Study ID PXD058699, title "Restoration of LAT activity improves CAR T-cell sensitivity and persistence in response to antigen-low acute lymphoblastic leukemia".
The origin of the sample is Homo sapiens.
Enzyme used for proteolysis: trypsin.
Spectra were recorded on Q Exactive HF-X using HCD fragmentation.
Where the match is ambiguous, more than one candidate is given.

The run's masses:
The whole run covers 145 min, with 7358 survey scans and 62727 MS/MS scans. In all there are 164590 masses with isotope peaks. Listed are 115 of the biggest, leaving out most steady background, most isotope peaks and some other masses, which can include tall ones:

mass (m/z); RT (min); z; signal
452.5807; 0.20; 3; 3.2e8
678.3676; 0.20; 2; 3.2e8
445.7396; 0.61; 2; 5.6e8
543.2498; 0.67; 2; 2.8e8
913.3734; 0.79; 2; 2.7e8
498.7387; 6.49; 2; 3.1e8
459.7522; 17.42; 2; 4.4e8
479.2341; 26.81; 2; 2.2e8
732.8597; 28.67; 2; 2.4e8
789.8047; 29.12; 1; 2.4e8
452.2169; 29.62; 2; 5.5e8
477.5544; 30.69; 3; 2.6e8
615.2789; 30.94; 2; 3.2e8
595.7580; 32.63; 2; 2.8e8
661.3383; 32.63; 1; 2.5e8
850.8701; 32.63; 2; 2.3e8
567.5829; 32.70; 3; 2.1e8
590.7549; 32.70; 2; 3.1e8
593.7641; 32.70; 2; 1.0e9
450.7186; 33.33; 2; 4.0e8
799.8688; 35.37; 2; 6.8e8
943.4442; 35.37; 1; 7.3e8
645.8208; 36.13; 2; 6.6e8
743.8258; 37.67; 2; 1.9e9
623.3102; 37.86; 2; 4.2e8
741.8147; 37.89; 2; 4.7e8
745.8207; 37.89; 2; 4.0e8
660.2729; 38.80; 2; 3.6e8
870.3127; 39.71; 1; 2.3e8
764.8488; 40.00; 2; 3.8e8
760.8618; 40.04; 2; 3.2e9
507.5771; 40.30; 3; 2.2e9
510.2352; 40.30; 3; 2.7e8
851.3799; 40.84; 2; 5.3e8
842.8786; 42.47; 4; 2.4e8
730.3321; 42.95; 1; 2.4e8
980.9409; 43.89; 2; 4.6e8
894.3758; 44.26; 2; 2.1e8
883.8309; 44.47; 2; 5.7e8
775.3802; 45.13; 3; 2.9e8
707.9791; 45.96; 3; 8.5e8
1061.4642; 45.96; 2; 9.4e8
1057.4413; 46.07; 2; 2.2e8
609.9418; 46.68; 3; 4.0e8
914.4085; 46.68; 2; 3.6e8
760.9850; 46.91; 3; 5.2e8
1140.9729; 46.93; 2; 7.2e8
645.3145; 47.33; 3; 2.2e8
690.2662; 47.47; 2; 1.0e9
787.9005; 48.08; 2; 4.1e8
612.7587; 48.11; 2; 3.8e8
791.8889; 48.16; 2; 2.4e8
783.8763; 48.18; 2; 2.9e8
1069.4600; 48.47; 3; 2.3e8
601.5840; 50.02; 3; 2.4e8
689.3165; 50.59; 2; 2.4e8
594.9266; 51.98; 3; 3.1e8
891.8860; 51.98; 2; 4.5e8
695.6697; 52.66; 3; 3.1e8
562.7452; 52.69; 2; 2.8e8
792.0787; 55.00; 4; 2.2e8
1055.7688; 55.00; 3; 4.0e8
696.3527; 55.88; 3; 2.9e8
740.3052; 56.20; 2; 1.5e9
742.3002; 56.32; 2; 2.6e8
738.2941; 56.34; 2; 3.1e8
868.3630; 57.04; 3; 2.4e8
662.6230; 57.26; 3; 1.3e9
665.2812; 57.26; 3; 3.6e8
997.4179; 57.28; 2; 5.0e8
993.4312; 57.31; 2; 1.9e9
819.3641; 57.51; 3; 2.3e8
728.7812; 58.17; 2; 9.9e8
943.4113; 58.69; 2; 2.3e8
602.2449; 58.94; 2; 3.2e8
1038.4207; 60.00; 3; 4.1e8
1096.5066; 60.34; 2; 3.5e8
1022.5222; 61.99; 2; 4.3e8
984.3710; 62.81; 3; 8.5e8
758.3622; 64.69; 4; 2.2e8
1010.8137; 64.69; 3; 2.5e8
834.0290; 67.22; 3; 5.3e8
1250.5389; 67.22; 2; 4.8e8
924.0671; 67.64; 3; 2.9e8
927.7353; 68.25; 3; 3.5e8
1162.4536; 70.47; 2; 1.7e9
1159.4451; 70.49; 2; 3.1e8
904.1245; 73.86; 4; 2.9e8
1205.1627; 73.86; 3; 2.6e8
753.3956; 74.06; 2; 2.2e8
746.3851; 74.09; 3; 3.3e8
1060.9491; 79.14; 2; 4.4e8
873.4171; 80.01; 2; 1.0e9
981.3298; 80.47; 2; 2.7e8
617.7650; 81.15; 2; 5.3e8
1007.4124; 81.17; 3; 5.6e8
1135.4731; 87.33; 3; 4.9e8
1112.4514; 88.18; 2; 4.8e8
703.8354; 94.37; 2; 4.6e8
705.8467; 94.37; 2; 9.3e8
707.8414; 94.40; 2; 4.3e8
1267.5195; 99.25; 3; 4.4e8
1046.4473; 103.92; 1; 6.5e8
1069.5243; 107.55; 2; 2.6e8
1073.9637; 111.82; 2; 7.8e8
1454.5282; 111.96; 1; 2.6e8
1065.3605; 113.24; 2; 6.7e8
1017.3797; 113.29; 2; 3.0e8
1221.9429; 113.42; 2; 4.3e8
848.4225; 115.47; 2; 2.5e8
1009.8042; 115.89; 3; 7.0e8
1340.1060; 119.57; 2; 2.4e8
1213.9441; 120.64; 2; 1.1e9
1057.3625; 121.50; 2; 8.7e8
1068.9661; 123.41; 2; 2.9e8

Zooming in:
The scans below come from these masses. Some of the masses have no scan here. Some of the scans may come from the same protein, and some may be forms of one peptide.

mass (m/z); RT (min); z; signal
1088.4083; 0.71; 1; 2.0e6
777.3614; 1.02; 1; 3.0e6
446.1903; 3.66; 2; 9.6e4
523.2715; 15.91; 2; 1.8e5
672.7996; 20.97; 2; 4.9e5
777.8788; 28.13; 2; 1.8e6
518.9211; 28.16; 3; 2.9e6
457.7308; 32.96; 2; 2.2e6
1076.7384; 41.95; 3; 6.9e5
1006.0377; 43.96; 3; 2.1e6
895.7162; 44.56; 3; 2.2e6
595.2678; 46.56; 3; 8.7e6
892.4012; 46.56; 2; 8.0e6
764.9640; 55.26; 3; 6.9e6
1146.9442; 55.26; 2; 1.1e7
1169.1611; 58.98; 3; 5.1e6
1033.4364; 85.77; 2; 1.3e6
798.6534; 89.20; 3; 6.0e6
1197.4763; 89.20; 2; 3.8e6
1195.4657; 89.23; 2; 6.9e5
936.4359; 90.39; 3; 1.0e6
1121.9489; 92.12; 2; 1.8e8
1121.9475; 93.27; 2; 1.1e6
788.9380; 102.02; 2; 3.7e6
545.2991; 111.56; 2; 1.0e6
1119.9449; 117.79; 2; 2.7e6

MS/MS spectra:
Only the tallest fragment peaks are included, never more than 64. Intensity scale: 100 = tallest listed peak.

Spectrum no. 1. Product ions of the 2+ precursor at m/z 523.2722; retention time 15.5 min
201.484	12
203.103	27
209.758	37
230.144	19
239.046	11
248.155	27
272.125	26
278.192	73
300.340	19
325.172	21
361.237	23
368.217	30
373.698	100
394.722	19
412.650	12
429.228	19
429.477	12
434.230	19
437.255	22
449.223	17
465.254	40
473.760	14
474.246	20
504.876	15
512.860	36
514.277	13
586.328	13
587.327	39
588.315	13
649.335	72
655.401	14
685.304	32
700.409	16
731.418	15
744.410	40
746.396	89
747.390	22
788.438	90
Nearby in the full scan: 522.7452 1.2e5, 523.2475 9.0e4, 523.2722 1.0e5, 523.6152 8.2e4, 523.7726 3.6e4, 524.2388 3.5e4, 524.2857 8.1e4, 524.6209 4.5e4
Best match: DK(+4.03)LPET(+79.97)PR(+6.02)
Posterior probability: 98%
Peak assignments:
278.192 y2
587.327 b5
685.304 y5
248.155 b2
361.237 b3
230.144 b2-H2O
700.409 y6-H3PO4

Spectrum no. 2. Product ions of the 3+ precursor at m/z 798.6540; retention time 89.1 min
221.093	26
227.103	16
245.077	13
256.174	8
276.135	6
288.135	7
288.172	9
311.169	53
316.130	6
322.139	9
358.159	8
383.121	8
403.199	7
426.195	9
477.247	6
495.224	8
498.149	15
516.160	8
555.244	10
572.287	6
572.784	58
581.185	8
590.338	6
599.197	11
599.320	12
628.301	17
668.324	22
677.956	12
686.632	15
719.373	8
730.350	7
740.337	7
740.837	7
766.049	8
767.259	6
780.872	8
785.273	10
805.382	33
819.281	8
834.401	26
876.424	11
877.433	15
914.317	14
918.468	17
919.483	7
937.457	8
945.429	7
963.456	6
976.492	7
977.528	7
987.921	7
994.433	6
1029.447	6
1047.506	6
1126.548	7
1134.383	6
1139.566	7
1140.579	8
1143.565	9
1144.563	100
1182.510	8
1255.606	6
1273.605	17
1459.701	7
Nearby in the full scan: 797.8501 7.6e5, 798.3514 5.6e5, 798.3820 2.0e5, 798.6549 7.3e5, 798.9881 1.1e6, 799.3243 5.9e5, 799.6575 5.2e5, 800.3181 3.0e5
Best match: GYTS(+79.97)DDDTWEPEIHLEDC(+57.02)K(+4.03)
Posterior probability: 95%
Peak assignments:
1144.563 y9
572.784 y9^2
311.169 y2
805.382 y6
221.093 b2
668.324 y5
628.301 y10-H2O^2
1273.605 y10
918.468 y7
227.103 int(EP)
245.077 int(ED)
555.244 y4
322.139 b3
426.195 y3
780.872 y12^2
495.224 int(HLED)
358.159 int(LED)
719.373 int(PEIHLE)
730.350 y11^2
288.135 int(TW)
1126.548 y9-H2O
403.199 y6^2
987.921 y16-H3PO4^2
1255.606 y10-H2O
1047.506 y8
477.247 int(PEIH)
316.130 int(WE)

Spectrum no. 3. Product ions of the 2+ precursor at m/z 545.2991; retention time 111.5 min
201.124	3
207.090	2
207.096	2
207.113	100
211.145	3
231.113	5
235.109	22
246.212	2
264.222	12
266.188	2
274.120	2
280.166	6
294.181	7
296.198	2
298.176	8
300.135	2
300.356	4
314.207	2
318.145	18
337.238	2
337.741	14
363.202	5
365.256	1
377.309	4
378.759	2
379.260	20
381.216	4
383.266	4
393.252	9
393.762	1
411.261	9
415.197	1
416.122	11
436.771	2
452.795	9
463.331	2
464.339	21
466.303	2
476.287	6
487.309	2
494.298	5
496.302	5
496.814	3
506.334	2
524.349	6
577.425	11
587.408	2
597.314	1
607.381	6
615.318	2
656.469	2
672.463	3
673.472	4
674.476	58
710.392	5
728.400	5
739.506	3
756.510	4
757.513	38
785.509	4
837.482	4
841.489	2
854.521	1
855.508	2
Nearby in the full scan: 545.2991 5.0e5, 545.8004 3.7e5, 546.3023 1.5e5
Best match: SFT(+79.97)PLSILK(+4.03)
Posterior probability: 99%
Peak assignments:
207.113 a2
674.476 y6
757.513 y7-H3PO4
235.109 b2
464.339 y4
379.260 y7-H3PO4^2
318.145 b3-H3PO4
337.741 y6^2
264.222 y2
577.425 y5
416.122 b3
452.795 y8-H3PO4^2
411.261 int(PLSI)
298.176 int(PLS)
280.166 int(PLS-H2O)
524.349 int(PLSIL)
728.400 b7-H3PO4
377.309 y3
837.482 y7-H2O
201.124 int(LS)
211.145 int(PL)
615.318 b6-H3PO4
314.207 int(LSI)
841.489 b8-H3PO4
246.212 y2-H2O
296.198 int(LSI-H2O)
656.469 y6-H2O
415.197 b4-H3PO4

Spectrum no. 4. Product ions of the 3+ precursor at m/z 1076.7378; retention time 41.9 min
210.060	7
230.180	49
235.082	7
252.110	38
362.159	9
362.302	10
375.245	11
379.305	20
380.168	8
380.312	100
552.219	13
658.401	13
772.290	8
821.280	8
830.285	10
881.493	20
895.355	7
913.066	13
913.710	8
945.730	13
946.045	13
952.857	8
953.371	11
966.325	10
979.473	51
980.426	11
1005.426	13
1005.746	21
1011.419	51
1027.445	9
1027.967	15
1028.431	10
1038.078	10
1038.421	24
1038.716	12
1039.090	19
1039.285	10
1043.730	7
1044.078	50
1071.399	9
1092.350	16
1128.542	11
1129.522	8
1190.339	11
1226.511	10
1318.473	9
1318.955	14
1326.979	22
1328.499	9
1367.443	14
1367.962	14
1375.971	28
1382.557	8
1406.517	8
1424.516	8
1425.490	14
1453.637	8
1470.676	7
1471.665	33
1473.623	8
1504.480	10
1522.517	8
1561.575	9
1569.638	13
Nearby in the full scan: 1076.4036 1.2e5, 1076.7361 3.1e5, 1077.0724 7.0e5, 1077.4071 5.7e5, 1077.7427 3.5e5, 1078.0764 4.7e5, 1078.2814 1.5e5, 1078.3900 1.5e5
Best match: HNQGDS(+79.97)DDDVEETHPMDGNDS(+79.97)DYDPK(+4.03)K(+4.03)
Posterior probability: 85%
Also possible: anything else [15%]
Peak assignments:
380.312 y3
1044.078 precursor-H3PO4^3
230.180 int(PK(+4.03))
252.110 b2
1471.665 y13-H3PO4
1375.971 b24-H3PO4^2
1038.421 y8-NH3
1367.443 b23^2
1569.638 y13
658.401 y5
552.219 b5
1128.542 y10-H3PO4
1504.480 b13-H2O
830.285 b14^2
362.302 y3-H2O
966.325 b9-H3PO4
1226.511 y10
362.159 b3-H2O
1561.575 b14-H3PO4
952.857 b17-H3PO4^2
1522.517 b13
380.168 b3
821.280 b14-H2O^2
1424.516 b13-H3PO4
895.355 b16-H3PO4^2
235.082 b2-NH3

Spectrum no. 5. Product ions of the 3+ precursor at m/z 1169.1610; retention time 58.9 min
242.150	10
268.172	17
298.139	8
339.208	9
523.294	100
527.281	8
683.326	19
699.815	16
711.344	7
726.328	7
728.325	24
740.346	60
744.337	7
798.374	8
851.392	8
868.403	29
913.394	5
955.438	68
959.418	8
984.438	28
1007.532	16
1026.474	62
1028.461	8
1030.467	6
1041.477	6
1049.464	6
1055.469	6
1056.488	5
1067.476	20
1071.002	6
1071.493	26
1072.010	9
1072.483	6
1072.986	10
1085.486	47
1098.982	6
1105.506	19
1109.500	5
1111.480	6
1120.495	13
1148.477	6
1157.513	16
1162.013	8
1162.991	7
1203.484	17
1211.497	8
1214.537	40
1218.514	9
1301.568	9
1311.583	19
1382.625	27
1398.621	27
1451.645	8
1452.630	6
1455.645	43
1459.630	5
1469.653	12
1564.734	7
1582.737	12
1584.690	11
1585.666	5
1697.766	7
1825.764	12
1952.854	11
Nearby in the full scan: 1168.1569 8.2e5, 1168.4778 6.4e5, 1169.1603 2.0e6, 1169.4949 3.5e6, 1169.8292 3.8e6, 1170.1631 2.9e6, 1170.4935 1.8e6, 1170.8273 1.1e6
Best match: LQGTSSHSADTPEASLDS(+79.97)GEGPSGMASQGC(+57.02)PSASR(+6.02)
Posterior probability: 99%
Peak assignments:
523.294 y5
955.438 y9
1026.474 y10
740.346 y7
1085.486 b11
1455.645 y15
1214.537 y12
868.403 y8
984.438 b10
1398.621 y14
1382.625 b14
728.325 y15^2
1067.476 b11-H2O
1311.583 b13
683.326 y6
268.172 y2
1157.513 y11
699.815 y14^2
1825.764 y19-H3PO4
1582.737 b16
1469.653 b15
1584.690 y16
1952.854 b20-H3PO4
242.150 b2
339.208 y3
1301.568 y13
1162.013 y24-H3PO4^2
1451.645 b15-H2O
298.139 int(PEA)
798.374 b8
1697.766 b17
1564.734 b16-H2O
726.328 b15-H2O^2
711.344 b7
1452.630 b15-NH3

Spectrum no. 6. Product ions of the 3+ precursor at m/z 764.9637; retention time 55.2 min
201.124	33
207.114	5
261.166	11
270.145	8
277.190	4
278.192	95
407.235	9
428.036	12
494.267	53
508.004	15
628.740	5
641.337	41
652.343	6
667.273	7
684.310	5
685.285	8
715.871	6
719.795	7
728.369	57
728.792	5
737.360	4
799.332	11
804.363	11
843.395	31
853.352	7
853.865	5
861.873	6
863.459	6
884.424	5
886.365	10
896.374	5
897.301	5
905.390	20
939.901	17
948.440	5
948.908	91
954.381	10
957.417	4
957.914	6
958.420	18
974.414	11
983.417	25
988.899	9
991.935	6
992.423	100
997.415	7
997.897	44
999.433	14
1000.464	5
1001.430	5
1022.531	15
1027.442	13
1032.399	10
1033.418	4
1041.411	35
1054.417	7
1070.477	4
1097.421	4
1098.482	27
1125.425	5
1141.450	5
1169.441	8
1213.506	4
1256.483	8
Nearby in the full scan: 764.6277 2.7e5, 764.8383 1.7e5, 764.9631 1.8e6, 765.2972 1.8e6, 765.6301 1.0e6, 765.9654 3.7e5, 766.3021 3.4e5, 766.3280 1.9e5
Best match: LSSSDR(+6.02)YS(+79.97)DAS(+79.97)DDSFSEPR(+6.02)
Posterior probability: 95%
Peak assignments:
278.192 y2
728.369 y6
494.267 y4
997.897 y17-H3PO4^2
641.337 y5
1041.411 y18-H3PO4^2
201.124 b2
843.395 y7
1098.482 y10-H3PO4
958.420 y8
1027.442 y9-H3PO4
261.166 y2-NH3
954.381 y16-H3PO4^2
407.235 y3
270.145 b3-H2O
853.352 y14-H3PO4^2
652.343 b6
1125.425 y9
884.424 b8-H3PO4
1070.477 b10-H3PO4
1213.506 y11-H3PO4
1097.421 b9

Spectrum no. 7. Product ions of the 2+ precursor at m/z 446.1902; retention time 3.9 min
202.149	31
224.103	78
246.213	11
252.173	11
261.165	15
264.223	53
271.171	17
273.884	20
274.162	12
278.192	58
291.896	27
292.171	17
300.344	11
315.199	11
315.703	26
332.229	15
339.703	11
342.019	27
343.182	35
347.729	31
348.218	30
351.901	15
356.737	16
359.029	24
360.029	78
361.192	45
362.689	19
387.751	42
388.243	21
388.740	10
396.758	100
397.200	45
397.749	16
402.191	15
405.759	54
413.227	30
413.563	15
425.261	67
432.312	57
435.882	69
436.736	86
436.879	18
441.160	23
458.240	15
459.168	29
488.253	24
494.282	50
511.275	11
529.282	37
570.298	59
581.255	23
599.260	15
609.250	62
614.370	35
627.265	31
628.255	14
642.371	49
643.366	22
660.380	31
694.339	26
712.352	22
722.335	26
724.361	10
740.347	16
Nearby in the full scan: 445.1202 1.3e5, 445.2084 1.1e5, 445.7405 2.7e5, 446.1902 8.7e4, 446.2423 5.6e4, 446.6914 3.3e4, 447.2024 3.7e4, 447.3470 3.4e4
Best match: S(+79.97)PGYEPR(+6.02)
Posterior probability: 35%
Also possible: anything else [65%]
Peak assignments:
224.103 b3-H3PO4
570.298 y4
278.192 y2
397.200 precursor-H3PO4^2
362.689 y6^2
261.165 y2-NH3
724.361 y6

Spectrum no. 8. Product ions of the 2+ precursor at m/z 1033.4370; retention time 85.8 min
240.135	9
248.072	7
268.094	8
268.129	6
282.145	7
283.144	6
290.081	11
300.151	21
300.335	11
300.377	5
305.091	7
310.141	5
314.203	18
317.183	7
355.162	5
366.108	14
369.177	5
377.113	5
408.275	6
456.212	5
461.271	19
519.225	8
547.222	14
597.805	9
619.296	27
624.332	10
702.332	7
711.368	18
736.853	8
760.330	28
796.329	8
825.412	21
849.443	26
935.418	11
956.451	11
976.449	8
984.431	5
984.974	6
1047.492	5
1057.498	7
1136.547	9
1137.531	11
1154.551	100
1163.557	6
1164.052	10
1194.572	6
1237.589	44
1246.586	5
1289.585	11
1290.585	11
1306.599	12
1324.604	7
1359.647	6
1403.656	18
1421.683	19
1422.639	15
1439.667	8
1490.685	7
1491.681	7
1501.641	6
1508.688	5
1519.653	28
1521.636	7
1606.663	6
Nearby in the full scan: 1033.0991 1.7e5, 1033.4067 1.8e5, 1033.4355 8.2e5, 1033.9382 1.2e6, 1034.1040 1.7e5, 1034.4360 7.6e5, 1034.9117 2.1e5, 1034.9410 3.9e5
Best match: GLEC(+57.02)SPST(+79.97)PTMNSYFYK(+4.03)
Posterior probability: 90%
Also possible: GLEC(+57.02)SPS(+79.97)TPTMNSYFYK(+4.03) [5%]
Peak assignments (first sequence):
1154.551 y9
1237.589 y10-H3PO4
1519.653 y12
760.330 y12^2
619.296 y10-H3PO4^2
300.151 b3
825.412 y6
1421.683 y12-H3PO4
461.271 y3
314.203 y2
711.368 y5
547.222 b5
366.108 int(PST(+79.97))
290.081 int(EC(+57.02))
956.451 y7
1137.531 y9-NH3
624.332 y4
1136.547 y9-H2O
519.225 a5
1324.604 y11-H3PO4
1057.498 y8
282.145 b3-H2O
248.072 int(C(+57.02)S)
1501.641 y12-H2O
1606.663 y13
377.113 int(EC(+57.02)S)
1508.688 y13-H3PO4

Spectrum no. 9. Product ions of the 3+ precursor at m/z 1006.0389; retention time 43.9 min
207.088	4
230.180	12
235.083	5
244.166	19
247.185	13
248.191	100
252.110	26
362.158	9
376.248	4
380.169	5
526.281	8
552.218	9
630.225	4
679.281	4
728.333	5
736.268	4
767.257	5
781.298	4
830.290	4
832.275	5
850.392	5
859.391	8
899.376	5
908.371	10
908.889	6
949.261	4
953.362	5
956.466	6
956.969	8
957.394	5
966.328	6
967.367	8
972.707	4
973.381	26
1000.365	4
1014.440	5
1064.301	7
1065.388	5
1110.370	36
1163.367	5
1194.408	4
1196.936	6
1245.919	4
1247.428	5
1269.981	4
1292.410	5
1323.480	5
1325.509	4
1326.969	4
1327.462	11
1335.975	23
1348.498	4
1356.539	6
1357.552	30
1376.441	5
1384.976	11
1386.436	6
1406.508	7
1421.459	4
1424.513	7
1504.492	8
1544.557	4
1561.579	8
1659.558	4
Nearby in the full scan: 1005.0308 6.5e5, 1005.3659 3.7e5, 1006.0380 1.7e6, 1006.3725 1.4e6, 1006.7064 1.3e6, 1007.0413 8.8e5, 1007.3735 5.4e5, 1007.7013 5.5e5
Against scan 4, this peptide measures about 212.10 Da lighter. Recurring here: that scan's b2, b3, b5 and b14^2. Moved by the same mass: scan 4's y13 to 1357.552 (y12 here).
Best match: HNQGDS(+79.97)DDDVEETHPMDGNDSDYDPK(+4.03)
Posterior probability: 99%
Peak assignments:
248.191 y2
1357.552 y12
252.110 b2
973.381 precursor-H3PO4^3
1335.975 b24-H3PO4^2
230.180 y2-H2O
1384.976 b24^2
1327.462 b23^2
552.218 b5
362.158 b3-H2O
526.281 y4
1504.492 b13-H2O
1561.579 b14-H3PO4
1064.301 b9
1424.513 b13-H3PO4
1196.936 b22-H3PO4^2
966.328 b9-H3PO4
1014.440 y9
1323.480 b12-H3PO4
1065.388 b10-H3PO4
380.169 b3
728.333 y6
1292.410 b11
235.083 b2-NH3
1163.367 b10
1376.441 b24-NH3^2
679.281 y12^2
1269.981 y23-H3PO4^2
1421.459 b12
949.261 b8
1000.365 precursor-NH3^3
830.290 b14^2
736.268 b7-H3PO4
781.298 b14-H3PO4^2
1659.558 b14
1245.919 b22^2
630.225 int(PMDGND)

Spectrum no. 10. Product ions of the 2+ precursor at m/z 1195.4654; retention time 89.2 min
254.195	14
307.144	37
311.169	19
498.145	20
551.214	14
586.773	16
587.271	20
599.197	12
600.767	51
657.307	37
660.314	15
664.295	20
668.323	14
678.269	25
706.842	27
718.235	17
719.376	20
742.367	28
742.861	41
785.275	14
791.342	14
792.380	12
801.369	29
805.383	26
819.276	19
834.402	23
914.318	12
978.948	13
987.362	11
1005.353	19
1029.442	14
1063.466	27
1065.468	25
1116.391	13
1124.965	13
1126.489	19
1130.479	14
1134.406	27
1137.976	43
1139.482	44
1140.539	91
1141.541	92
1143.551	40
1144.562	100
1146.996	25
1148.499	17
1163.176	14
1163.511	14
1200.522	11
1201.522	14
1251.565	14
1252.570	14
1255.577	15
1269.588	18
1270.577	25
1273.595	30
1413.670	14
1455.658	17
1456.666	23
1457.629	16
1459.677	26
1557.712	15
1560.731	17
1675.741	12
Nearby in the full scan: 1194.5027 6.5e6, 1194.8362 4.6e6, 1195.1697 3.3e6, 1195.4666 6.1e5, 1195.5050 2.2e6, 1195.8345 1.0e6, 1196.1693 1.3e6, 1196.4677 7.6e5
Best match: GYTS(+79.97)DDDTWEPEIHLEDC(+57.02)K
Posterior probability: 35%
Also possible: GY(+79.97)TSDDDTWEPEIHLEDC(+57.02)K [30%]; GYT(+79.97)SDDDTWEPEIHLEDC(+57.02)K [20%]; GYTSDDDT(+79.97)WEPEIHLEDC(+57.02)K [10%]
Peak assignments (first sequence):
1141.541 y9 13C
1140.539 y9
307.144 y2
801.369 y6
1456.666 y11 13C
664.295 y5
1269.588 y10
1455.658 y11
551.214 y4
1252.570 y10-NH3
1251.565 y10-H2O

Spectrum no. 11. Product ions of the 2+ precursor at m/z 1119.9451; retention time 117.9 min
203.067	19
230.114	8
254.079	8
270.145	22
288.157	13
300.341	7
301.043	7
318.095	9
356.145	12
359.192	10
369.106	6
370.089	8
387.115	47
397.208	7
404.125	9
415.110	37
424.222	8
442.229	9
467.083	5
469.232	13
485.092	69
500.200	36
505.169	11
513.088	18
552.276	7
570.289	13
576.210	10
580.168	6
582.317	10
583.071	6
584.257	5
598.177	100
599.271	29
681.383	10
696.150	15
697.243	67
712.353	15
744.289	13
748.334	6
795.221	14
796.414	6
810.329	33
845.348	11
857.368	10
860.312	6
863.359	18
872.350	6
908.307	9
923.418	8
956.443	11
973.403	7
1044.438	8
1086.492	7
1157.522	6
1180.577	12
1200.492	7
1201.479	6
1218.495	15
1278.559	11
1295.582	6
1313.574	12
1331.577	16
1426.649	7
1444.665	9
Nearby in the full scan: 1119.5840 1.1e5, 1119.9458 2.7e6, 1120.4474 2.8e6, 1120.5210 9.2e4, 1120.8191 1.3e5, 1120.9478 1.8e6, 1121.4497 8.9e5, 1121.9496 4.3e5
Best match: TSVATQC(+57.02)DPEEIIVLS(+79.97)DS(+79.97)D
Posterior probability: 99%
Peak assignments:
598.177 y5-H3PO4
485.092 y4-H3PO4
697.243 y6-H3PO4
810.329 y7-H3PO4
270.145 b3-H2O
203.067 y2-H3PO4
863.359 b8
1331.577 b12
696.150 y5
1218.495 b11
795.221 y6
288.157 b3
469.232 int(PEEI)
570.289 b6-H2O
356.145 int(PEE)
1313.574 b12-H2O
505.169 int(TQC(+57.02)D)
1278.559 y11-H3PO4
845.348 b8-H2O
582.317 int(PEEII)
681.383 int(PEEIIV)
359.192 b4
404.125 int(QC(+57.02)D)
318.095 y3-H3PO4
1444.665 b13
442.229 b5-H2O
908.307 y7
923.418 y8-H3PO4
230.114 int(TQ)
1200.492 b11-H2O
301.043 y2
1426.649 b13-H2O
748.334 b7
583.071 y4
1201.479 b11-NH3

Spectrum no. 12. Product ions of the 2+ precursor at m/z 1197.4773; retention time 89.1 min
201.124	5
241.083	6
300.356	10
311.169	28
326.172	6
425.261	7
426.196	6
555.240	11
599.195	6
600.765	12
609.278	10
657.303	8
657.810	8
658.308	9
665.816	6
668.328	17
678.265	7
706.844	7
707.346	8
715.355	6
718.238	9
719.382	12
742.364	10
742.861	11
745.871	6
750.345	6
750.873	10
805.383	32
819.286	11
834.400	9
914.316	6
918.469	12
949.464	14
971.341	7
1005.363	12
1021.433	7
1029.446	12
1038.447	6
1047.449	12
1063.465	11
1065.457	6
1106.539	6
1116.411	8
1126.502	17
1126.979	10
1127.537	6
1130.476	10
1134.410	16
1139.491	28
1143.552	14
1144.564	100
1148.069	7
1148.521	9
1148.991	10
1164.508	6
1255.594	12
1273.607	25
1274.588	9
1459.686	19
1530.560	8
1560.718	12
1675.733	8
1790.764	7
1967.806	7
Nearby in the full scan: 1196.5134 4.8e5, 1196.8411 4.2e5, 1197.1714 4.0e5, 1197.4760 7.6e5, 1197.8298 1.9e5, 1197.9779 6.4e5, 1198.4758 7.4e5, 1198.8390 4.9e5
Best match: GY(+79.97)TSDDDTWEPEIHLEDC(+57.02)K(+4.03)
Posterior probability: 40%
Also possible: GYTS(+79.97)DDDTWEPEIHLEDC(+57.02)K(+4.03) [35%]; GYT(+79.97)SDDDTWEPEIHLEDC(+57.02)K(+4.03) [20%]
Peak assignments (first sequence):
1144.564 y9
805.383 y6
311.169 y2
1273.607 y10
1459.686 y11
668.328 y5
1255.594 y10-H2O
1047.449 y17^2
918.469 y7
555.240 y4
1127.537 y9-NH3
426.196 y3
1038.447 y17-H2O^2

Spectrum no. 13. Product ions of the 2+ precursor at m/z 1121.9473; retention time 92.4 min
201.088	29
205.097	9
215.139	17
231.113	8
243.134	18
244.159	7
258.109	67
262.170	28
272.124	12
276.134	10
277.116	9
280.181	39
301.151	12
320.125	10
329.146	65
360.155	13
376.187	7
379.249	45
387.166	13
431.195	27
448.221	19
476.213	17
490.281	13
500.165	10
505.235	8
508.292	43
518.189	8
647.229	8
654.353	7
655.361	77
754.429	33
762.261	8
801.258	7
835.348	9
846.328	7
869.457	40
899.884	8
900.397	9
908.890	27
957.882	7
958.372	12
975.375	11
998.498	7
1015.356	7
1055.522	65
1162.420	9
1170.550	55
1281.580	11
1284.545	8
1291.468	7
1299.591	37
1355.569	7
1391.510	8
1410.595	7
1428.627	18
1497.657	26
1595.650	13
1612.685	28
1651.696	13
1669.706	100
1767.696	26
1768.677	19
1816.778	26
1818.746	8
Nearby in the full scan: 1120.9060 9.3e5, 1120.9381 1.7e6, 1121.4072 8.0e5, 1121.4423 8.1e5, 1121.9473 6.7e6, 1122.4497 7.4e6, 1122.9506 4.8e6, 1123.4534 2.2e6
Best match: GAEAFGDS(+79.97)EEDGEDVFEVEK(+4.03)
Posterior probability: 99%
Peak assignments:
1669.706 y15-H3PO4
655.361 y5
258.109 b3
1055.522 y9
329.146 b4
1170.550 y10
379.249 y3
508.292 y4
869.457 y7
280.181 y2
1299.591 y11
754.429 y6
201.088 int(AE)
262.170 y2-H2O
1612.685 y14-H3PO4
908.890 y16-H3PO4^2
1767.696 y15
1497.657 y13-H3PO4
1816.778 y16-H3PO4
448.221 a5
1428.627 y12
476.213 b5
490.281 y4-H2O
301.151 a4
272.124 int(AEA)
1281.580 y11-H2O
975.375 b10-H3PO4
320.125 int(FGD)
276.134 int(AFG)
835.348 y15-H3PO4^2
205.097 int(FG)
957.882 y16^2
998.498 y8
846.328 b9-H3PO4
376.187 int(VFE)

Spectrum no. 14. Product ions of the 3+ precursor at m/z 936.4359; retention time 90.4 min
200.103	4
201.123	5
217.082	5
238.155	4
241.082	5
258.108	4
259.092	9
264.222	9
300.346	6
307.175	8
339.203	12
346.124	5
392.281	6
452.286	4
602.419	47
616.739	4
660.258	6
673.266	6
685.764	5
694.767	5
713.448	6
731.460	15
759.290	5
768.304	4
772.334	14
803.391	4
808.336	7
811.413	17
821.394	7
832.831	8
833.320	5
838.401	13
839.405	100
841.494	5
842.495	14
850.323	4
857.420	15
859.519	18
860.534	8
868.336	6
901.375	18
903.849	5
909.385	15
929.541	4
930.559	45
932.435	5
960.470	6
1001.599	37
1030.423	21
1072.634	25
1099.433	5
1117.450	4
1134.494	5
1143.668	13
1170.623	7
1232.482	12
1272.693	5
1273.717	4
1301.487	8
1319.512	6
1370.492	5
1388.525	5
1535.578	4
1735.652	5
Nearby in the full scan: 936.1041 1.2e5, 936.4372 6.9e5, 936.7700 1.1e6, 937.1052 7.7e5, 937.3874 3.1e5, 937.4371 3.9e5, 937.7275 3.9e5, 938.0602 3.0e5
Best match: DIR(+6.02)S(+79.97)DVEESDSSEEAAAAQEPLQLK(+4.03)
Posterior probability: 99%
Peak assignments:
602.419 y5
930.559 y8
1001.599 y9
1072.634 y10
1030.423 b8
859.519 y7
901.375 b7
731.460 y6
842.495 y7-NH3
772.334 b6
1143.668 y11
1232.482 b10
339.203 int(PLQ)
264.222 y2
259.092 int(EE)
1301.487 b11-H2O
832.831 b14^2
392.281 y3
1319.512 b11
660.258 b11^2
673.266 b5
713.448 y6-H2O
868.336 b15^2
1272.693 y12
1099.433 b9-H2O
241.082 int(EE-H2O)
217.082 int(ES)
1134.494 b10-H3PO4
1388.525 b12-H2O
201.123 a2
346.124 int(EES)
694.767 b12-H2O^2
759.290 b13-H2O^2
903.849 b16^2
1735.652 b15
932.435 b8-H3PO4
258.108 int(QE)
1117.450 b9
1535.578 b13
768.304 b13^2
803.391 b7-H3PO4
616.739 b10^2
452.286 int(PLQL)
200.103 int(AQ)

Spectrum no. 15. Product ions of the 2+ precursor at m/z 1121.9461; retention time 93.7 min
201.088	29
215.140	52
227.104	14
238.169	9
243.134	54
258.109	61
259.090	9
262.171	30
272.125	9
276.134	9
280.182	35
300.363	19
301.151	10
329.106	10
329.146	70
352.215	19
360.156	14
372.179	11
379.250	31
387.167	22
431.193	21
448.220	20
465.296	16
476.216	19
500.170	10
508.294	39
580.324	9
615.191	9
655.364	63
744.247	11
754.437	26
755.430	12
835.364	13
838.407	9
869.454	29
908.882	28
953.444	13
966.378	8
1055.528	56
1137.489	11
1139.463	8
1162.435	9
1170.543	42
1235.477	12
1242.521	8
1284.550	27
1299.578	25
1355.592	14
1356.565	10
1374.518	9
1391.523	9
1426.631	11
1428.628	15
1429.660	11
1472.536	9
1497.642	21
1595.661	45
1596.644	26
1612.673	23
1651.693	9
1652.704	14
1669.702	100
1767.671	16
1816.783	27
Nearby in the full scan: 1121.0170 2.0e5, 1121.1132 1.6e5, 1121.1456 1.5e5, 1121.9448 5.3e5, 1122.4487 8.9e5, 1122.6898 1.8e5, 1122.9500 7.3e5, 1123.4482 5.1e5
Same precursor as scan 13. Shared peaks include scan 13's y5, y6, y7, y9, y10, y11, y12 and y15.
Best match: GAEAFGDS(+79.97)EEDGEDVFEVEK(+4.03)
Posterior probability: 99%
Peak assignments:
1669.702 y15-H3PO4
329.146 b4
655.364 y5
258.109 b3
1055.528 y9
1595.661 y13
1170.543 y10
508.294 y4
280.182 y2
379.250 y3
262.171 y2-H2O
201.088 int(AE)
869.454 y7
908.882 y16-H3PO4^2
1816.783 y16-H3PO4
754.437 y6
1299.578 y11
1612.673 y14-H3PO4
1497.642 y13-H3PO4
448.220 a5
476.216 b5
1767.671 y15
1428.628 y12
835.364 y15-H3PO4^2
301.151 a4
272.125 int(AEA)
276.134 int(AFG)

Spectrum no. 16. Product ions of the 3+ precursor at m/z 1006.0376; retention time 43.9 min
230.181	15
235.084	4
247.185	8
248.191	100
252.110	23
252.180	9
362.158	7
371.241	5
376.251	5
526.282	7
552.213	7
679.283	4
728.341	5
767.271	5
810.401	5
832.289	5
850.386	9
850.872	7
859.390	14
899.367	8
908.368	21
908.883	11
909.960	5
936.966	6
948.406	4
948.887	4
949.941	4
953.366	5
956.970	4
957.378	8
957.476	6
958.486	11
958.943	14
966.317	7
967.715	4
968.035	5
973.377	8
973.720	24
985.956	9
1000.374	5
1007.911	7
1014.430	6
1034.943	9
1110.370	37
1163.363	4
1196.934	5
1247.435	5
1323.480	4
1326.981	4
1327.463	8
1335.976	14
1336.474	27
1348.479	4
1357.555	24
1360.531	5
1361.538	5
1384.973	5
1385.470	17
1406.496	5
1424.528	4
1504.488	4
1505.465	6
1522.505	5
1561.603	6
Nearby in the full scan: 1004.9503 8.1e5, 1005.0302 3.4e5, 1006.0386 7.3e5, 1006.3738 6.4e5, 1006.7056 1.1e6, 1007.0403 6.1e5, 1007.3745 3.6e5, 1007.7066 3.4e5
The same precursor as scan 9 and at about the same time. The peaks in common include that scan's b23^2, b24^2, y2, y4, y6, y9, y12 and y12^2.
Best match: HNQGDS(+79.97)DDDVEETHPMDGNDSDYDPK(+4.03)
Posterior probability: 90%
Peak assignments:
248.191 y2
1336.474 b24-H3PO4^2 13C
1357.555 y12
973.720 precursor-H3PO4^3 13C
252.110 b2
230.181 y2-H2O
1335.976 b24-H3PO4^2
973.377 precursor-H3PO4^3
1327.463 b23^2
966.317 b9-H3PO4
362.158 b3-H2O
526.282 y4
552.213 b5
1014.430 y9
1505.465 b13-NH3
1561.603 b14-H3PO4
1196.934 b22-H3PO4^2
1522.505 b13
1000.374 precursor-NH3^3
728.341 y6
1384.973 b24^2
1163.363 b10
1424.528 b13-H3PO4
1323.480 b12-H3PO4
235.084 b2-NH3
1504.488 b13-H2O
679.283 y12^2

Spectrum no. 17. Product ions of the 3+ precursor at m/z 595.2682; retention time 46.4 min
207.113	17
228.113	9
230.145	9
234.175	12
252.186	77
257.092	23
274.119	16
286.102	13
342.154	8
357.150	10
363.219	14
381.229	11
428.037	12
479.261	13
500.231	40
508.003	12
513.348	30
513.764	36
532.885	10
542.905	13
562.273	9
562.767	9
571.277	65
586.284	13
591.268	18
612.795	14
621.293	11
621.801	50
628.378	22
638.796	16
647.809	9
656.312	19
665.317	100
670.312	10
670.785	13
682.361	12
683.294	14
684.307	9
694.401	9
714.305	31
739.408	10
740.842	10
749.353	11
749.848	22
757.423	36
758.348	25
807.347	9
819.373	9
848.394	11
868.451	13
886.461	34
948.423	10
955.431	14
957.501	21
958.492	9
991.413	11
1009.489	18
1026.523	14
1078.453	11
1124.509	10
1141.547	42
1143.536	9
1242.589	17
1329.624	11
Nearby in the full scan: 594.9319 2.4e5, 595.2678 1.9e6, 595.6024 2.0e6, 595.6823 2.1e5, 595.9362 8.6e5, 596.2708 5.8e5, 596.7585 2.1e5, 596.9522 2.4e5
Best match: GLWSTDS(+79.97)AEEDK(+4.03)ETK(+4.03)
Posterior probability: 99%
Peak assignments:
665.317 y12-H3PO4^2
252.186 y2
571.277 y10-H3PO4^2
621.801 y11-H3PO4^2
1141.547 y10-H3PO4
757.423 y6
513.764 y9-H3PO4^2
886.461 y7
714.305 y12^2
513.348 y4
758.348 y13-H3PO4^2
628.378 y5
957.501 y8
1242.589 y11-H3PO4
274.119 int(WS)
1026.523 y9-H3PO4
363.219 y3-H2O
670.785 y11^2
868.451 y7-H2O
234.175 y2-H2O
381.229 y3
1329.624 y12-H3PO4
739.408 y6-H2O
1124.509 y9
807.347 y13^2

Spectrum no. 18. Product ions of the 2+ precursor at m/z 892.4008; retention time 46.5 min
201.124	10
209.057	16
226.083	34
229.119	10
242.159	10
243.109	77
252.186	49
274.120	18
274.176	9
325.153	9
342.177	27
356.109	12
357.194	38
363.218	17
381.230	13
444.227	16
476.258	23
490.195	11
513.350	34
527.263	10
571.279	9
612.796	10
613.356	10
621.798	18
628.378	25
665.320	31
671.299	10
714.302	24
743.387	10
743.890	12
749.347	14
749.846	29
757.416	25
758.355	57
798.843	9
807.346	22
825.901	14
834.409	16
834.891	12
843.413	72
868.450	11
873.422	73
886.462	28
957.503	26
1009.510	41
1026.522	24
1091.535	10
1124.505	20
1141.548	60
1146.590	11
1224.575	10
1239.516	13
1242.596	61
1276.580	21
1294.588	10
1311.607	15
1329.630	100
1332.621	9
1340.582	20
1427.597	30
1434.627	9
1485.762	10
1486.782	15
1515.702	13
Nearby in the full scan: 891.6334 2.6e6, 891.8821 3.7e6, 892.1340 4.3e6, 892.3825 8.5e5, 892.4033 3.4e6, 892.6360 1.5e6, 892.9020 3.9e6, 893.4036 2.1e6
The same neutral mass as scan 17, at another charge and at about the same time. Shared peaks include that scan's y4, y5, y6, y7, y8, y9, y12^2 and y13^2.
Best match: GLWSTDS(+79.97)AEEDK(+4.03)ETK(+4.03)
Posterior probability: 99%
Peak assignments:
1329.630 y12-H3PO4
843.413 precursor-H3PO4^2
1242.596 y11-H3PO4
1141.548 y10-H3PO4
758.355 y13-H3PO4^2
252.186 y2
357.194 b3
513.350 y4
665.320 y12-H3PO4^2
1427.597 y12
886.462 y7
957.503 y8
757.416 y6
628.378 y5
1026.522 y9-H3PO4
714.302 y12^2
807.346 y13^2
1340.582 y11
1124.505 y9
274.120 int(WS)
621.798 y11-H3PO4^2
363.218 y3-H2O
444.227 b4
381.230 y3
1239.516 y10
1515.702 y13-H3PO4
490.195 int(WSTD)
868.450 y7-H2O
527.263 b5-H2O
1434.627 b13-H3PO4
571.279 y10-H3PO4^2
798.843 y13-NH3^2

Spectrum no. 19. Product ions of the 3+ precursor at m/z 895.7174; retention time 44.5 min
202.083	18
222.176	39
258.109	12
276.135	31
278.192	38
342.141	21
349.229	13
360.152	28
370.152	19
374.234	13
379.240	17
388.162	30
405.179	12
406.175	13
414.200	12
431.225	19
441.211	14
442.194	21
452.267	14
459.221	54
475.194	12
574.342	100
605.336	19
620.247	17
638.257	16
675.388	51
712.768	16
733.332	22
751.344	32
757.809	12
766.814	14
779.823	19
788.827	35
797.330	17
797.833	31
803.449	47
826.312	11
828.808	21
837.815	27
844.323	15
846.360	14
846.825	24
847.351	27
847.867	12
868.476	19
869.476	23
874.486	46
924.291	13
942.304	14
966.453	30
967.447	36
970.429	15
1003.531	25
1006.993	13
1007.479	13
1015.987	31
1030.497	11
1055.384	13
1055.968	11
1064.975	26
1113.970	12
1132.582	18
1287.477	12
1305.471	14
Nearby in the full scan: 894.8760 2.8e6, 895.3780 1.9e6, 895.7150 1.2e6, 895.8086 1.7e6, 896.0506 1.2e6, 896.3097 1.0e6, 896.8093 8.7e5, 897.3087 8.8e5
Best match: SASNVPS(+79.97)GK(+4.03)S(+79.97)TDEEEEAQTPQAPR(+6.02)
Posterior probability: 40%
Also possible: SASNVPSGK(+4.03)S(+79.97)T(+79.97)DEEEEAQTPQAPR(+6.02) [30%]; SASNVPS(+79.97)GK(+4.03)ST(+79.97)DEEEEAQTPQAPR(+6.02) [20%]
Peak assignments (first sequence):
574.342 y5
459.221 b5
675.388 y6
803.449 y7
874.486 y8
278.192 y2
360.152 b4
1064.975 y19-H3PO4^2
1003.531 y9
442.194 b5-NH3
342.141 b4-H2O
431.225 a5
1132.582 y10
712.768 b13^2
441.211 b5-H2O
349.229 y3
1113.970 y19^2

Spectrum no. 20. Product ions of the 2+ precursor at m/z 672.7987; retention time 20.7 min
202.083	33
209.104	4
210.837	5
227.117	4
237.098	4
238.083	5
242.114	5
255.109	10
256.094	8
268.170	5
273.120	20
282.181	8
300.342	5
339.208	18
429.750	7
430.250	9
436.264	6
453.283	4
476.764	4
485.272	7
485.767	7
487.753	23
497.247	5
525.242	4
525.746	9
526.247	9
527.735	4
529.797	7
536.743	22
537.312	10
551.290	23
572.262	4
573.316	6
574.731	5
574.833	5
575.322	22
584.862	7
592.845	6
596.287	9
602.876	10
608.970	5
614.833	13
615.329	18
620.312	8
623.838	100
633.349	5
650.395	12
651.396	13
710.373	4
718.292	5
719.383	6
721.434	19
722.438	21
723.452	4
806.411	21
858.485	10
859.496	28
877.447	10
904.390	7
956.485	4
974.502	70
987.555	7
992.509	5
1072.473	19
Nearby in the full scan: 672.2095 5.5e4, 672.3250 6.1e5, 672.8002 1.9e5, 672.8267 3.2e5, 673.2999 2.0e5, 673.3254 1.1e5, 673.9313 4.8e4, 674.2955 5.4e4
Best match: NSAPASVS(+79.97)PDGTR(+6.02)
Posterior probability: 99%
Peak assignments:
974.502 y10-H3PO4
202.083 b2
487.753 y10-H3PO4^2
551.290 y5
536.743 y10^2
806.411 y8-H3PO4
273.120 b3
1072.473 y10
339.208 y3
877.447 y9-H3PO4
255.109 b3-H2O
620.312 y6-H3PO4
256.094 b3-NH3
904.390 y8
719.383 y7-H3PO4
718.292 y6
527.735 y10-H2O^2
572.262 y11^2

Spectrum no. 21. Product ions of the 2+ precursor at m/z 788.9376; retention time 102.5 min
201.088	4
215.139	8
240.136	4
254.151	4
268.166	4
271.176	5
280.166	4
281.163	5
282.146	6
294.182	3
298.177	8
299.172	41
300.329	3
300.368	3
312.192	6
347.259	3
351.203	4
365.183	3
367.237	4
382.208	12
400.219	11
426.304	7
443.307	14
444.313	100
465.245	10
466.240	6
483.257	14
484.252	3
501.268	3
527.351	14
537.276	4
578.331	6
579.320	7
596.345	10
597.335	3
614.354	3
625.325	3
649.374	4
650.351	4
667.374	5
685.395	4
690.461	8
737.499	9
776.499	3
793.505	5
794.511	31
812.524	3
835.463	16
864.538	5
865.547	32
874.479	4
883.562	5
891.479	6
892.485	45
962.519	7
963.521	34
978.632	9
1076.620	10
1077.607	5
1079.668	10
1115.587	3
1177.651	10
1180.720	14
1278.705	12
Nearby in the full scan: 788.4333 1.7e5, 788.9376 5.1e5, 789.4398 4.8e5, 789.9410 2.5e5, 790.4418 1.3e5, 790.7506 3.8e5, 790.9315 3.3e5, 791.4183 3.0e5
Best match: NALTTLAGPLT(+79.97)PPVK(+4.03)
Posterior probability: 99%
Peak assignments:
444.313 y4
892.485 y8
299.172 b3
963.521 y9
865.547 y9-H3PO4
794.511 y8-H3PO4
835.463 y7
1180.720 y12-H3PO4
527.351 y5-H3PO4
483.257 b5-H2O
382.208 b4-H2O
1278.705 y12
400.219 b4
1177.651 y11
1079.668 y11-H3PO4
1076.620 y10
596.345 b6-H2O
978.632 y10-H3PO4
215.139 int(LT)
426.304 y4-H2O
282.146 b3-NH3
271.176 a3
667.374 b7-H2O
281.163 b3-H2O
874.479 y8-H2O
685.395 b7
268.166 int(GPL)
625.325 y5
294.182 int(PPV)
501.268 b5
347.259 y3
614.354 b6

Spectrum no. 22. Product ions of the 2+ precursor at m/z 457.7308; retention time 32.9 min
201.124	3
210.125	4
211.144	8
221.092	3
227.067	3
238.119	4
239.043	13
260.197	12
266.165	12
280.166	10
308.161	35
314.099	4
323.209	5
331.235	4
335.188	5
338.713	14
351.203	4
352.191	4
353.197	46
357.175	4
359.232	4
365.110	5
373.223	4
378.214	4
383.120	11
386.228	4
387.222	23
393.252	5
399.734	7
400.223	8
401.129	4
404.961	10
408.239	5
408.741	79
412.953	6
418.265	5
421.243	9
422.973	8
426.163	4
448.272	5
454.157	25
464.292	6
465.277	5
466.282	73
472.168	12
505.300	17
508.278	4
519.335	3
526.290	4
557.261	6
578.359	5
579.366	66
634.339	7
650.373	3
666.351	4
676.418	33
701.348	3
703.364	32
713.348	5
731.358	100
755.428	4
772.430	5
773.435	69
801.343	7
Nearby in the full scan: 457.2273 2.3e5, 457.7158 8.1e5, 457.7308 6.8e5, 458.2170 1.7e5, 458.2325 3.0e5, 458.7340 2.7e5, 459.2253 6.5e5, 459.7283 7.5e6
Best match: AS(+79.97)PLLSDK(+4.03)
Posterior probability: 99%
Peak assignments:
408.741 precursor-H3PO4^2
466.282 y4
579.366 y5
353.197 y3
676.418 y6
338.713 y6^2
239.043 b2
266.165 y2
211.144 int(PL)
464.292 b5-H3PO4
335.188 y3-H2O
448.272 y4-H2O
351.203 b4-H3PO4
666.351 b7-H3PO4
526.290 int(PLLSD)
238.119 b3-H3PO4
373.223 y7-H3PO4^2
201.124 int(LS)

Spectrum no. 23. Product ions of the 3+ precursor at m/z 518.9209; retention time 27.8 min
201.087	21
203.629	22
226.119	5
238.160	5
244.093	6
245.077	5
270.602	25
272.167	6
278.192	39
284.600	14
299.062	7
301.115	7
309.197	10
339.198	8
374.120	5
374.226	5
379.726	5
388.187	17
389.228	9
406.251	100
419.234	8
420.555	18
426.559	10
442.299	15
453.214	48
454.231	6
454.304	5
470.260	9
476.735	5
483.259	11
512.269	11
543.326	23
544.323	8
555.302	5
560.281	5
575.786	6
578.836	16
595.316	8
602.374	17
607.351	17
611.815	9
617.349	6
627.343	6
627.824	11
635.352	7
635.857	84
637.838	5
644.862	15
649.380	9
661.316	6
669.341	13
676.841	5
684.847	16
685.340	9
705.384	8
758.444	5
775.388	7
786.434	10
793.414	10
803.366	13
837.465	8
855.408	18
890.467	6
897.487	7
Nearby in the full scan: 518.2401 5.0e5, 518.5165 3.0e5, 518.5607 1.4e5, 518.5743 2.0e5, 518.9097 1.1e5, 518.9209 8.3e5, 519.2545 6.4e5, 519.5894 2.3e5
Best match: DAGGPR(+6.02)PES(+79.97)PVPAGR(+6.02)
Posterior probability: 99%
Peak assignments:
406.251 y4
635.857 y13-H3PO4^2
203.629 y4^2
855.408 b9-H3PO4
602.374 y6
607.351 y12-H3PO4^2
578.836 y11-H3PO4^2
684.847 y13^2
627.824 y11^2
309.197 y3
389.228 y4-NH3
301.115 b4
897.487 y9-H3PO4
244.093 b3
476.735 b10-H3PO4^2
238.160 y2
226.119 int(PAG)
374.226 int(GGPR(+6.02))

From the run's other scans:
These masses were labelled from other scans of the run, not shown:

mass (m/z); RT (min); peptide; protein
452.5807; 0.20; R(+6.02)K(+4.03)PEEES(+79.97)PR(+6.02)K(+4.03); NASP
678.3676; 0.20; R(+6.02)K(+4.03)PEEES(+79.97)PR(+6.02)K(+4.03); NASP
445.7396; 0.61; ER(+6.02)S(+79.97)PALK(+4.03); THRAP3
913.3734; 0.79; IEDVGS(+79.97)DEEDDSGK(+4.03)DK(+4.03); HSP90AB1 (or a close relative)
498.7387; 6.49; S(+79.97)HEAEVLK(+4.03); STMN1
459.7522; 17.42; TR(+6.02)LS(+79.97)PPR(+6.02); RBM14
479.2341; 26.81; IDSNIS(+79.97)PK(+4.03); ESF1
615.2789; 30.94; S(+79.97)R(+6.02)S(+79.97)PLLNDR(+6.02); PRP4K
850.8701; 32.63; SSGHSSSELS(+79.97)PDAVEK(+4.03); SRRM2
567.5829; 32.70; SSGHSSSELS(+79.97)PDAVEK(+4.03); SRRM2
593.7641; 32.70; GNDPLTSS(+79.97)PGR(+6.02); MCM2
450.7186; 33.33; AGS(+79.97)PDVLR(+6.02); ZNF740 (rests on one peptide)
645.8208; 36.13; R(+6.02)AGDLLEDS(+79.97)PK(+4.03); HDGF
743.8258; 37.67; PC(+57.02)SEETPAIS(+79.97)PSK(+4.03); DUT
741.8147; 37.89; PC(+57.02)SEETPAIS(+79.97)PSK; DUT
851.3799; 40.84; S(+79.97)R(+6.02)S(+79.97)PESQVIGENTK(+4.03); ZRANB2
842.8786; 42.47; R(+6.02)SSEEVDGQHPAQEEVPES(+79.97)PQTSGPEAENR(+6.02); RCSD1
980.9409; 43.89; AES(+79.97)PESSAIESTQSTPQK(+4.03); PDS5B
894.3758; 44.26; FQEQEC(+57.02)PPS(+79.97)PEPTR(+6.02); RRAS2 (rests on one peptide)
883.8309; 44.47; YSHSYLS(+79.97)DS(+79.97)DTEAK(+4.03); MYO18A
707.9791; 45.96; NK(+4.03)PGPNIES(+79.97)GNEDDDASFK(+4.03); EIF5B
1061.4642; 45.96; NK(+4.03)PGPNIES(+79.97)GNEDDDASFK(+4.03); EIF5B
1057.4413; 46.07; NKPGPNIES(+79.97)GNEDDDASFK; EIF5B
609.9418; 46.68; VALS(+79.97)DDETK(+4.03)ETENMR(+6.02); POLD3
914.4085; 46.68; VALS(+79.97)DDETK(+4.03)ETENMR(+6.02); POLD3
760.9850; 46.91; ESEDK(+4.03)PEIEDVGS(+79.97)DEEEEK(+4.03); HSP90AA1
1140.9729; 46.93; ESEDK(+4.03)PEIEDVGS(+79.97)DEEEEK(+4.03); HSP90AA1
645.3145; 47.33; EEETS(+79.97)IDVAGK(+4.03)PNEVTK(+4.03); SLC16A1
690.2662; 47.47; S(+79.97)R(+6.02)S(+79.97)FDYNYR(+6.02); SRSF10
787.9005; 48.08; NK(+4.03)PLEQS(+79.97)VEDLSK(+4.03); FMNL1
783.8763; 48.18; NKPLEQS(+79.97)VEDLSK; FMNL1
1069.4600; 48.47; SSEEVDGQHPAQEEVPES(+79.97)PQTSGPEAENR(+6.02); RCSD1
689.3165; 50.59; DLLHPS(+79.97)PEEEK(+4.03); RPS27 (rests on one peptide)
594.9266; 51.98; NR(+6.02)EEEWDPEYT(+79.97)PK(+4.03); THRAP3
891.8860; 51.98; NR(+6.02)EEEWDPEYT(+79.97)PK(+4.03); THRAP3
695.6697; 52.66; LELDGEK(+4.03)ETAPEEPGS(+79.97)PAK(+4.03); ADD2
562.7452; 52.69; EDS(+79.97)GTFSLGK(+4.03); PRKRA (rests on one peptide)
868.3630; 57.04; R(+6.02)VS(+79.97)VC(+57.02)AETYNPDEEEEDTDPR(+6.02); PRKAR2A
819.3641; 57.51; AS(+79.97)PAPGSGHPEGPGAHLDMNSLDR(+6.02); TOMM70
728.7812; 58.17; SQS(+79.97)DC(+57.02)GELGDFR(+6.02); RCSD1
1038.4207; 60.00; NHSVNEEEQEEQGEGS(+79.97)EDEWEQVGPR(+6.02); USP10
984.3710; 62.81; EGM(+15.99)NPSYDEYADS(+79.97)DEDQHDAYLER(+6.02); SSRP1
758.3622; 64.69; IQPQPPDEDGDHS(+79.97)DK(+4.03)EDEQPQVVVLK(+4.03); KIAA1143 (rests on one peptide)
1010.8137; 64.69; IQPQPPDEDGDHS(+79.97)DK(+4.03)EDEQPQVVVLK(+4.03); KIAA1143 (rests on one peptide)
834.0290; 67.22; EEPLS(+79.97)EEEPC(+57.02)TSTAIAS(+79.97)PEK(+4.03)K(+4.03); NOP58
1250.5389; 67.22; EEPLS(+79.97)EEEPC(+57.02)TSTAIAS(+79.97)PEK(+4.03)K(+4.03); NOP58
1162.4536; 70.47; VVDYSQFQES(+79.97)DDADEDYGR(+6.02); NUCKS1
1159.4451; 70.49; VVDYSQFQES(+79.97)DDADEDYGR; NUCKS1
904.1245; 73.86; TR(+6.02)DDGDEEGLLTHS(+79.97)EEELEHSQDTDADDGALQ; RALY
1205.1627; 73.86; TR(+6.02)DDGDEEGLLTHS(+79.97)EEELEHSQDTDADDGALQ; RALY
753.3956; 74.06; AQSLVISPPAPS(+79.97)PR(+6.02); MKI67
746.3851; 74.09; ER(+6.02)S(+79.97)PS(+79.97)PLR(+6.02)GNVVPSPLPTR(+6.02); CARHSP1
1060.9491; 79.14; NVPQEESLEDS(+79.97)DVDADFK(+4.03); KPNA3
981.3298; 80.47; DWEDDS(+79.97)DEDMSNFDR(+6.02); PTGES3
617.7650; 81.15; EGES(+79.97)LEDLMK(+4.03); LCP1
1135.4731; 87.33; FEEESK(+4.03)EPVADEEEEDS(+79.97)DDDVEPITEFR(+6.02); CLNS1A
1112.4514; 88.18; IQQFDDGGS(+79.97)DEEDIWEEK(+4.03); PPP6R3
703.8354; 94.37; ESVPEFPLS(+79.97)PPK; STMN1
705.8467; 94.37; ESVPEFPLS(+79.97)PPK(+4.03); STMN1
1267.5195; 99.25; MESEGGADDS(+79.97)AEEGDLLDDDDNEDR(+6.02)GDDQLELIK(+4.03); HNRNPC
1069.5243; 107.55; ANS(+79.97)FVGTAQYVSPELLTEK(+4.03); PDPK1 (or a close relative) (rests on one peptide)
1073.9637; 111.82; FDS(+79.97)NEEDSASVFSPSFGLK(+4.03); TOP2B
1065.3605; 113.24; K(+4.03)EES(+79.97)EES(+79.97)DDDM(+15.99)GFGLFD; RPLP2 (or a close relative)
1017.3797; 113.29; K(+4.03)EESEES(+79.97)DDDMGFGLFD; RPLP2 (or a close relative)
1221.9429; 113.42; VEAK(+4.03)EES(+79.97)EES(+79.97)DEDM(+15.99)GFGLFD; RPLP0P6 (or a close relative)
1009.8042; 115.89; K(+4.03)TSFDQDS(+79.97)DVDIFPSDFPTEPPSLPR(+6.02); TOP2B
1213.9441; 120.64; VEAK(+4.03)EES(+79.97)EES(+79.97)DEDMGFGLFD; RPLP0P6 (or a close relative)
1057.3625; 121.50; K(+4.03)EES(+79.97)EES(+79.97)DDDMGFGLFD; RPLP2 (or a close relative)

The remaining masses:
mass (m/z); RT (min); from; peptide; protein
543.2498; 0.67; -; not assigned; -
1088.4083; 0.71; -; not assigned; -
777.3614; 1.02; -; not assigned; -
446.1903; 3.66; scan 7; S(+79.97)PGYEPR(+6.02) (only a guess); ZNF768, if the peptide is right
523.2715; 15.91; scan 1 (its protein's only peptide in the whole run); DK(+4.03)LPET(+79.97)PR(+6.02); CCDC92 (rests on one peptide)
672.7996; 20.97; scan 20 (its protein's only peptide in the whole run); NSAPASVS(+79.97)PDGTR(+6.02); DOCK4 (rests on one peptide)
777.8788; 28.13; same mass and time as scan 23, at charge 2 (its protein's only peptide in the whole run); DAGGPR(+6.02)PES(+79.97)PVPAGR(+6.02); PTDSS2 (rests on one peptide)
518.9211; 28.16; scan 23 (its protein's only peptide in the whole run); DAGGPR(+6.02)PES(+79.97)PVPAGR(+6.02); PTDSS2 (rests on one peptide)
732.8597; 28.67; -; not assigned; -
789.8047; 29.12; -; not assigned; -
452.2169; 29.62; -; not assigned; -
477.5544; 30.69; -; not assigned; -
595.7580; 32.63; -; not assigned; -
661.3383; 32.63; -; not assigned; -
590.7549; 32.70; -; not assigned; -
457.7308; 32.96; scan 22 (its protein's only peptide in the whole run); AS(+79.97)PLLSDK(+4.03); DOCK4 (rests on one peptide)
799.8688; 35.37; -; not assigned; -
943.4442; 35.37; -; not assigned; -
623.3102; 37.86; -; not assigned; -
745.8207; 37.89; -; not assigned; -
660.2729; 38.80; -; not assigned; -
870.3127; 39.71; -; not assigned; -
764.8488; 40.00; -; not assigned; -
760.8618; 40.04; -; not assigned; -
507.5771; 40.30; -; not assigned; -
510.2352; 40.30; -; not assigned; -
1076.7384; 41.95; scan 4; HNQGDS(+79.97)DDDVEETHPMDGNDS(+79.97)DYDPK(+4.03)K(+4.03); RCOR3
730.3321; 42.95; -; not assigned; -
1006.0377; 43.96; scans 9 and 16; HNQGDS(+79.97)DDDVEETHPMDGNDSDYDPK(+4.03); RCOR3
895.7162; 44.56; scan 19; SASNVPS(+79.97)GK(+4.03)S(+79.97)TDEEEEAQTPQAPR(+6.02) (site uncertain); RCOR3
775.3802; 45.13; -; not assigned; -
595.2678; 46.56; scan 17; GLWSTDS(+79.97)AEEDK(+4.03)ETK(+4.03); MPHOSPH8
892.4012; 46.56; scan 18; GLWSTDS(+79.97)AEEDK(+4.03)ETK(+4.03); MPHOSPH8
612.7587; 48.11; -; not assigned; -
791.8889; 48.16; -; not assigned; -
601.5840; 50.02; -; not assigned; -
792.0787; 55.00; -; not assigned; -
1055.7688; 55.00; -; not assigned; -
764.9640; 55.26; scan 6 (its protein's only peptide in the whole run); LSSSDR(+6.02)YS(+79.97)DAS(+79.97)DDSFSEPR(+6.02); CTPS2 (rests on one peptide)
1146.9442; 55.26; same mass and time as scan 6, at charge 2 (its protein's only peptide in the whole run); LSSSDR(+6.02)YS(+79.97)DAS(+79.97)DDSFSEPR(+6.02); CTPS2 (rests on one peptide)
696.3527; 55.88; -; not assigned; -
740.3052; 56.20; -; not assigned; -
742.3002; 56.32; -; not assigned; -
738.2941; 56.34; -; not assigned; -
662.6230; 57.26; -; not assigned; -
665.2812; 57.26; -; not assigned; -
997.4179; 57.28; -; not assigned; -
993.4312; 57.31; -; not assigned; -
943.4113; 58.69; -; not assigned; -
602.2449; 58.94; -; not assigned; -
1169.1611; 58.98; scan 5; LQGTSSHSADTPEASLDS(+79.97)GEGPSGMASQGC(+57.02)PSASR(+6.02); DAXX
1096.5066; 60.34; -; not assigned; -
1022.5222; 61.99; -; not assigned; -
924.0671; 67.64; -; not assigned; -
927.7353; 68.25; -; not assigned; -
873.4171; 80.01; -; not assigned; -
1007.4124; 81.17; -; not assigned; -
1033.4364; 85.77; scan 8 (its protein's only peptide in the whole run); GLEC(+57.02)SPST(+79.97)PTMNSYFYK(+4.03) (site uncertain); VAC14 (rests on one peptide)
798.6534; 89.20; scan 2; GYTS(+79.97)DDDTWEPEIHLEDC(+57.02)K(+4.03); MPHOSPH8
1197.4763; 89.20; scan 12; GY(+79.97)TSDDDTWEPEIHLEDC(+57.02)K(+4.03) (site uncertain); MPHOSPH8
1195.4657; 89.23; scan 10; GYTS(+79.97)DDDTWEPEIHLEDC(+57.02)K (site uncertain); MPHOSPH8
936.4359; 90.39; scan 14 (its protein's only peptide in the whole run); DIR(+6.02)S(+79.97)DVEESDSSEEAAAAQEPLQLK(+4.03); CERS4 (rests on one peptide)
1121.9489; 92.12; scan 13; GAEAFGDS(+79.97)EEDGEDVFEVEK(+4.03); MPHOSPH8
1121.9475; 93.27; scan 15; GAEAFGDS(+79.97)EEDGEDVFEVEK(+4.03); MPHOSPH8
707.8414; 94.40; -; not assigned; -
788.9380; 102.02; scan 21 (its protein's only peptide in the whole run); NALTTLAGPLT(+79.97)PPVK(+4.03); NELFA (rests on one peptide)
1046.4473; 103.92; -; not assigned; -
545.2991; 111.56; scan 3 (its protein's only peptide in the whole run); SFT(+79.97)PLSILK(+4.03); CSRNP1 (rests on one peptide)
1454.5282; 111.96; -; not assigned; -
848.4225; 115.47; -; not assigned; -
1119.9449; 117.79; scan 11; TSVATQC(+57.02)DPEEIIVLS(+79.97)DS(+79.97)D; DAXX
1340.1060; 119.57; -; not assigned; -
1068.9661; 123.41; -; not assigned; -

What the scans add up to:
- Scans 2, 10, 12, 13, 15, 17 and 18: 3 peptides of M-phase phosphoprotein 8 (MPHOSPH8, Q99549). These scans cover residues 44-63, 82-100 and 397-411 of its 860 residues.
- Scans 4, 9, 16 and 19: 3 peptides of REST corepressor 3 (RCOR3, Q9P2K3). These scans cover residues 151-177 and 366-389 of its 495 residues.
- Scans 5 and 11: 2 peptides of Death domain-associated protein 6 (DAXX, Q9UER7). These scans cover residues 398-432 and 722-740 of its 740 residues.
- Scans 20 and 22: 2 peptides of Dedicator of cytokinesis protein 4 (DOCK4, Q8N1I0). These scans cover residues 1613-1625 and 1699-1706 of its 1966 residues.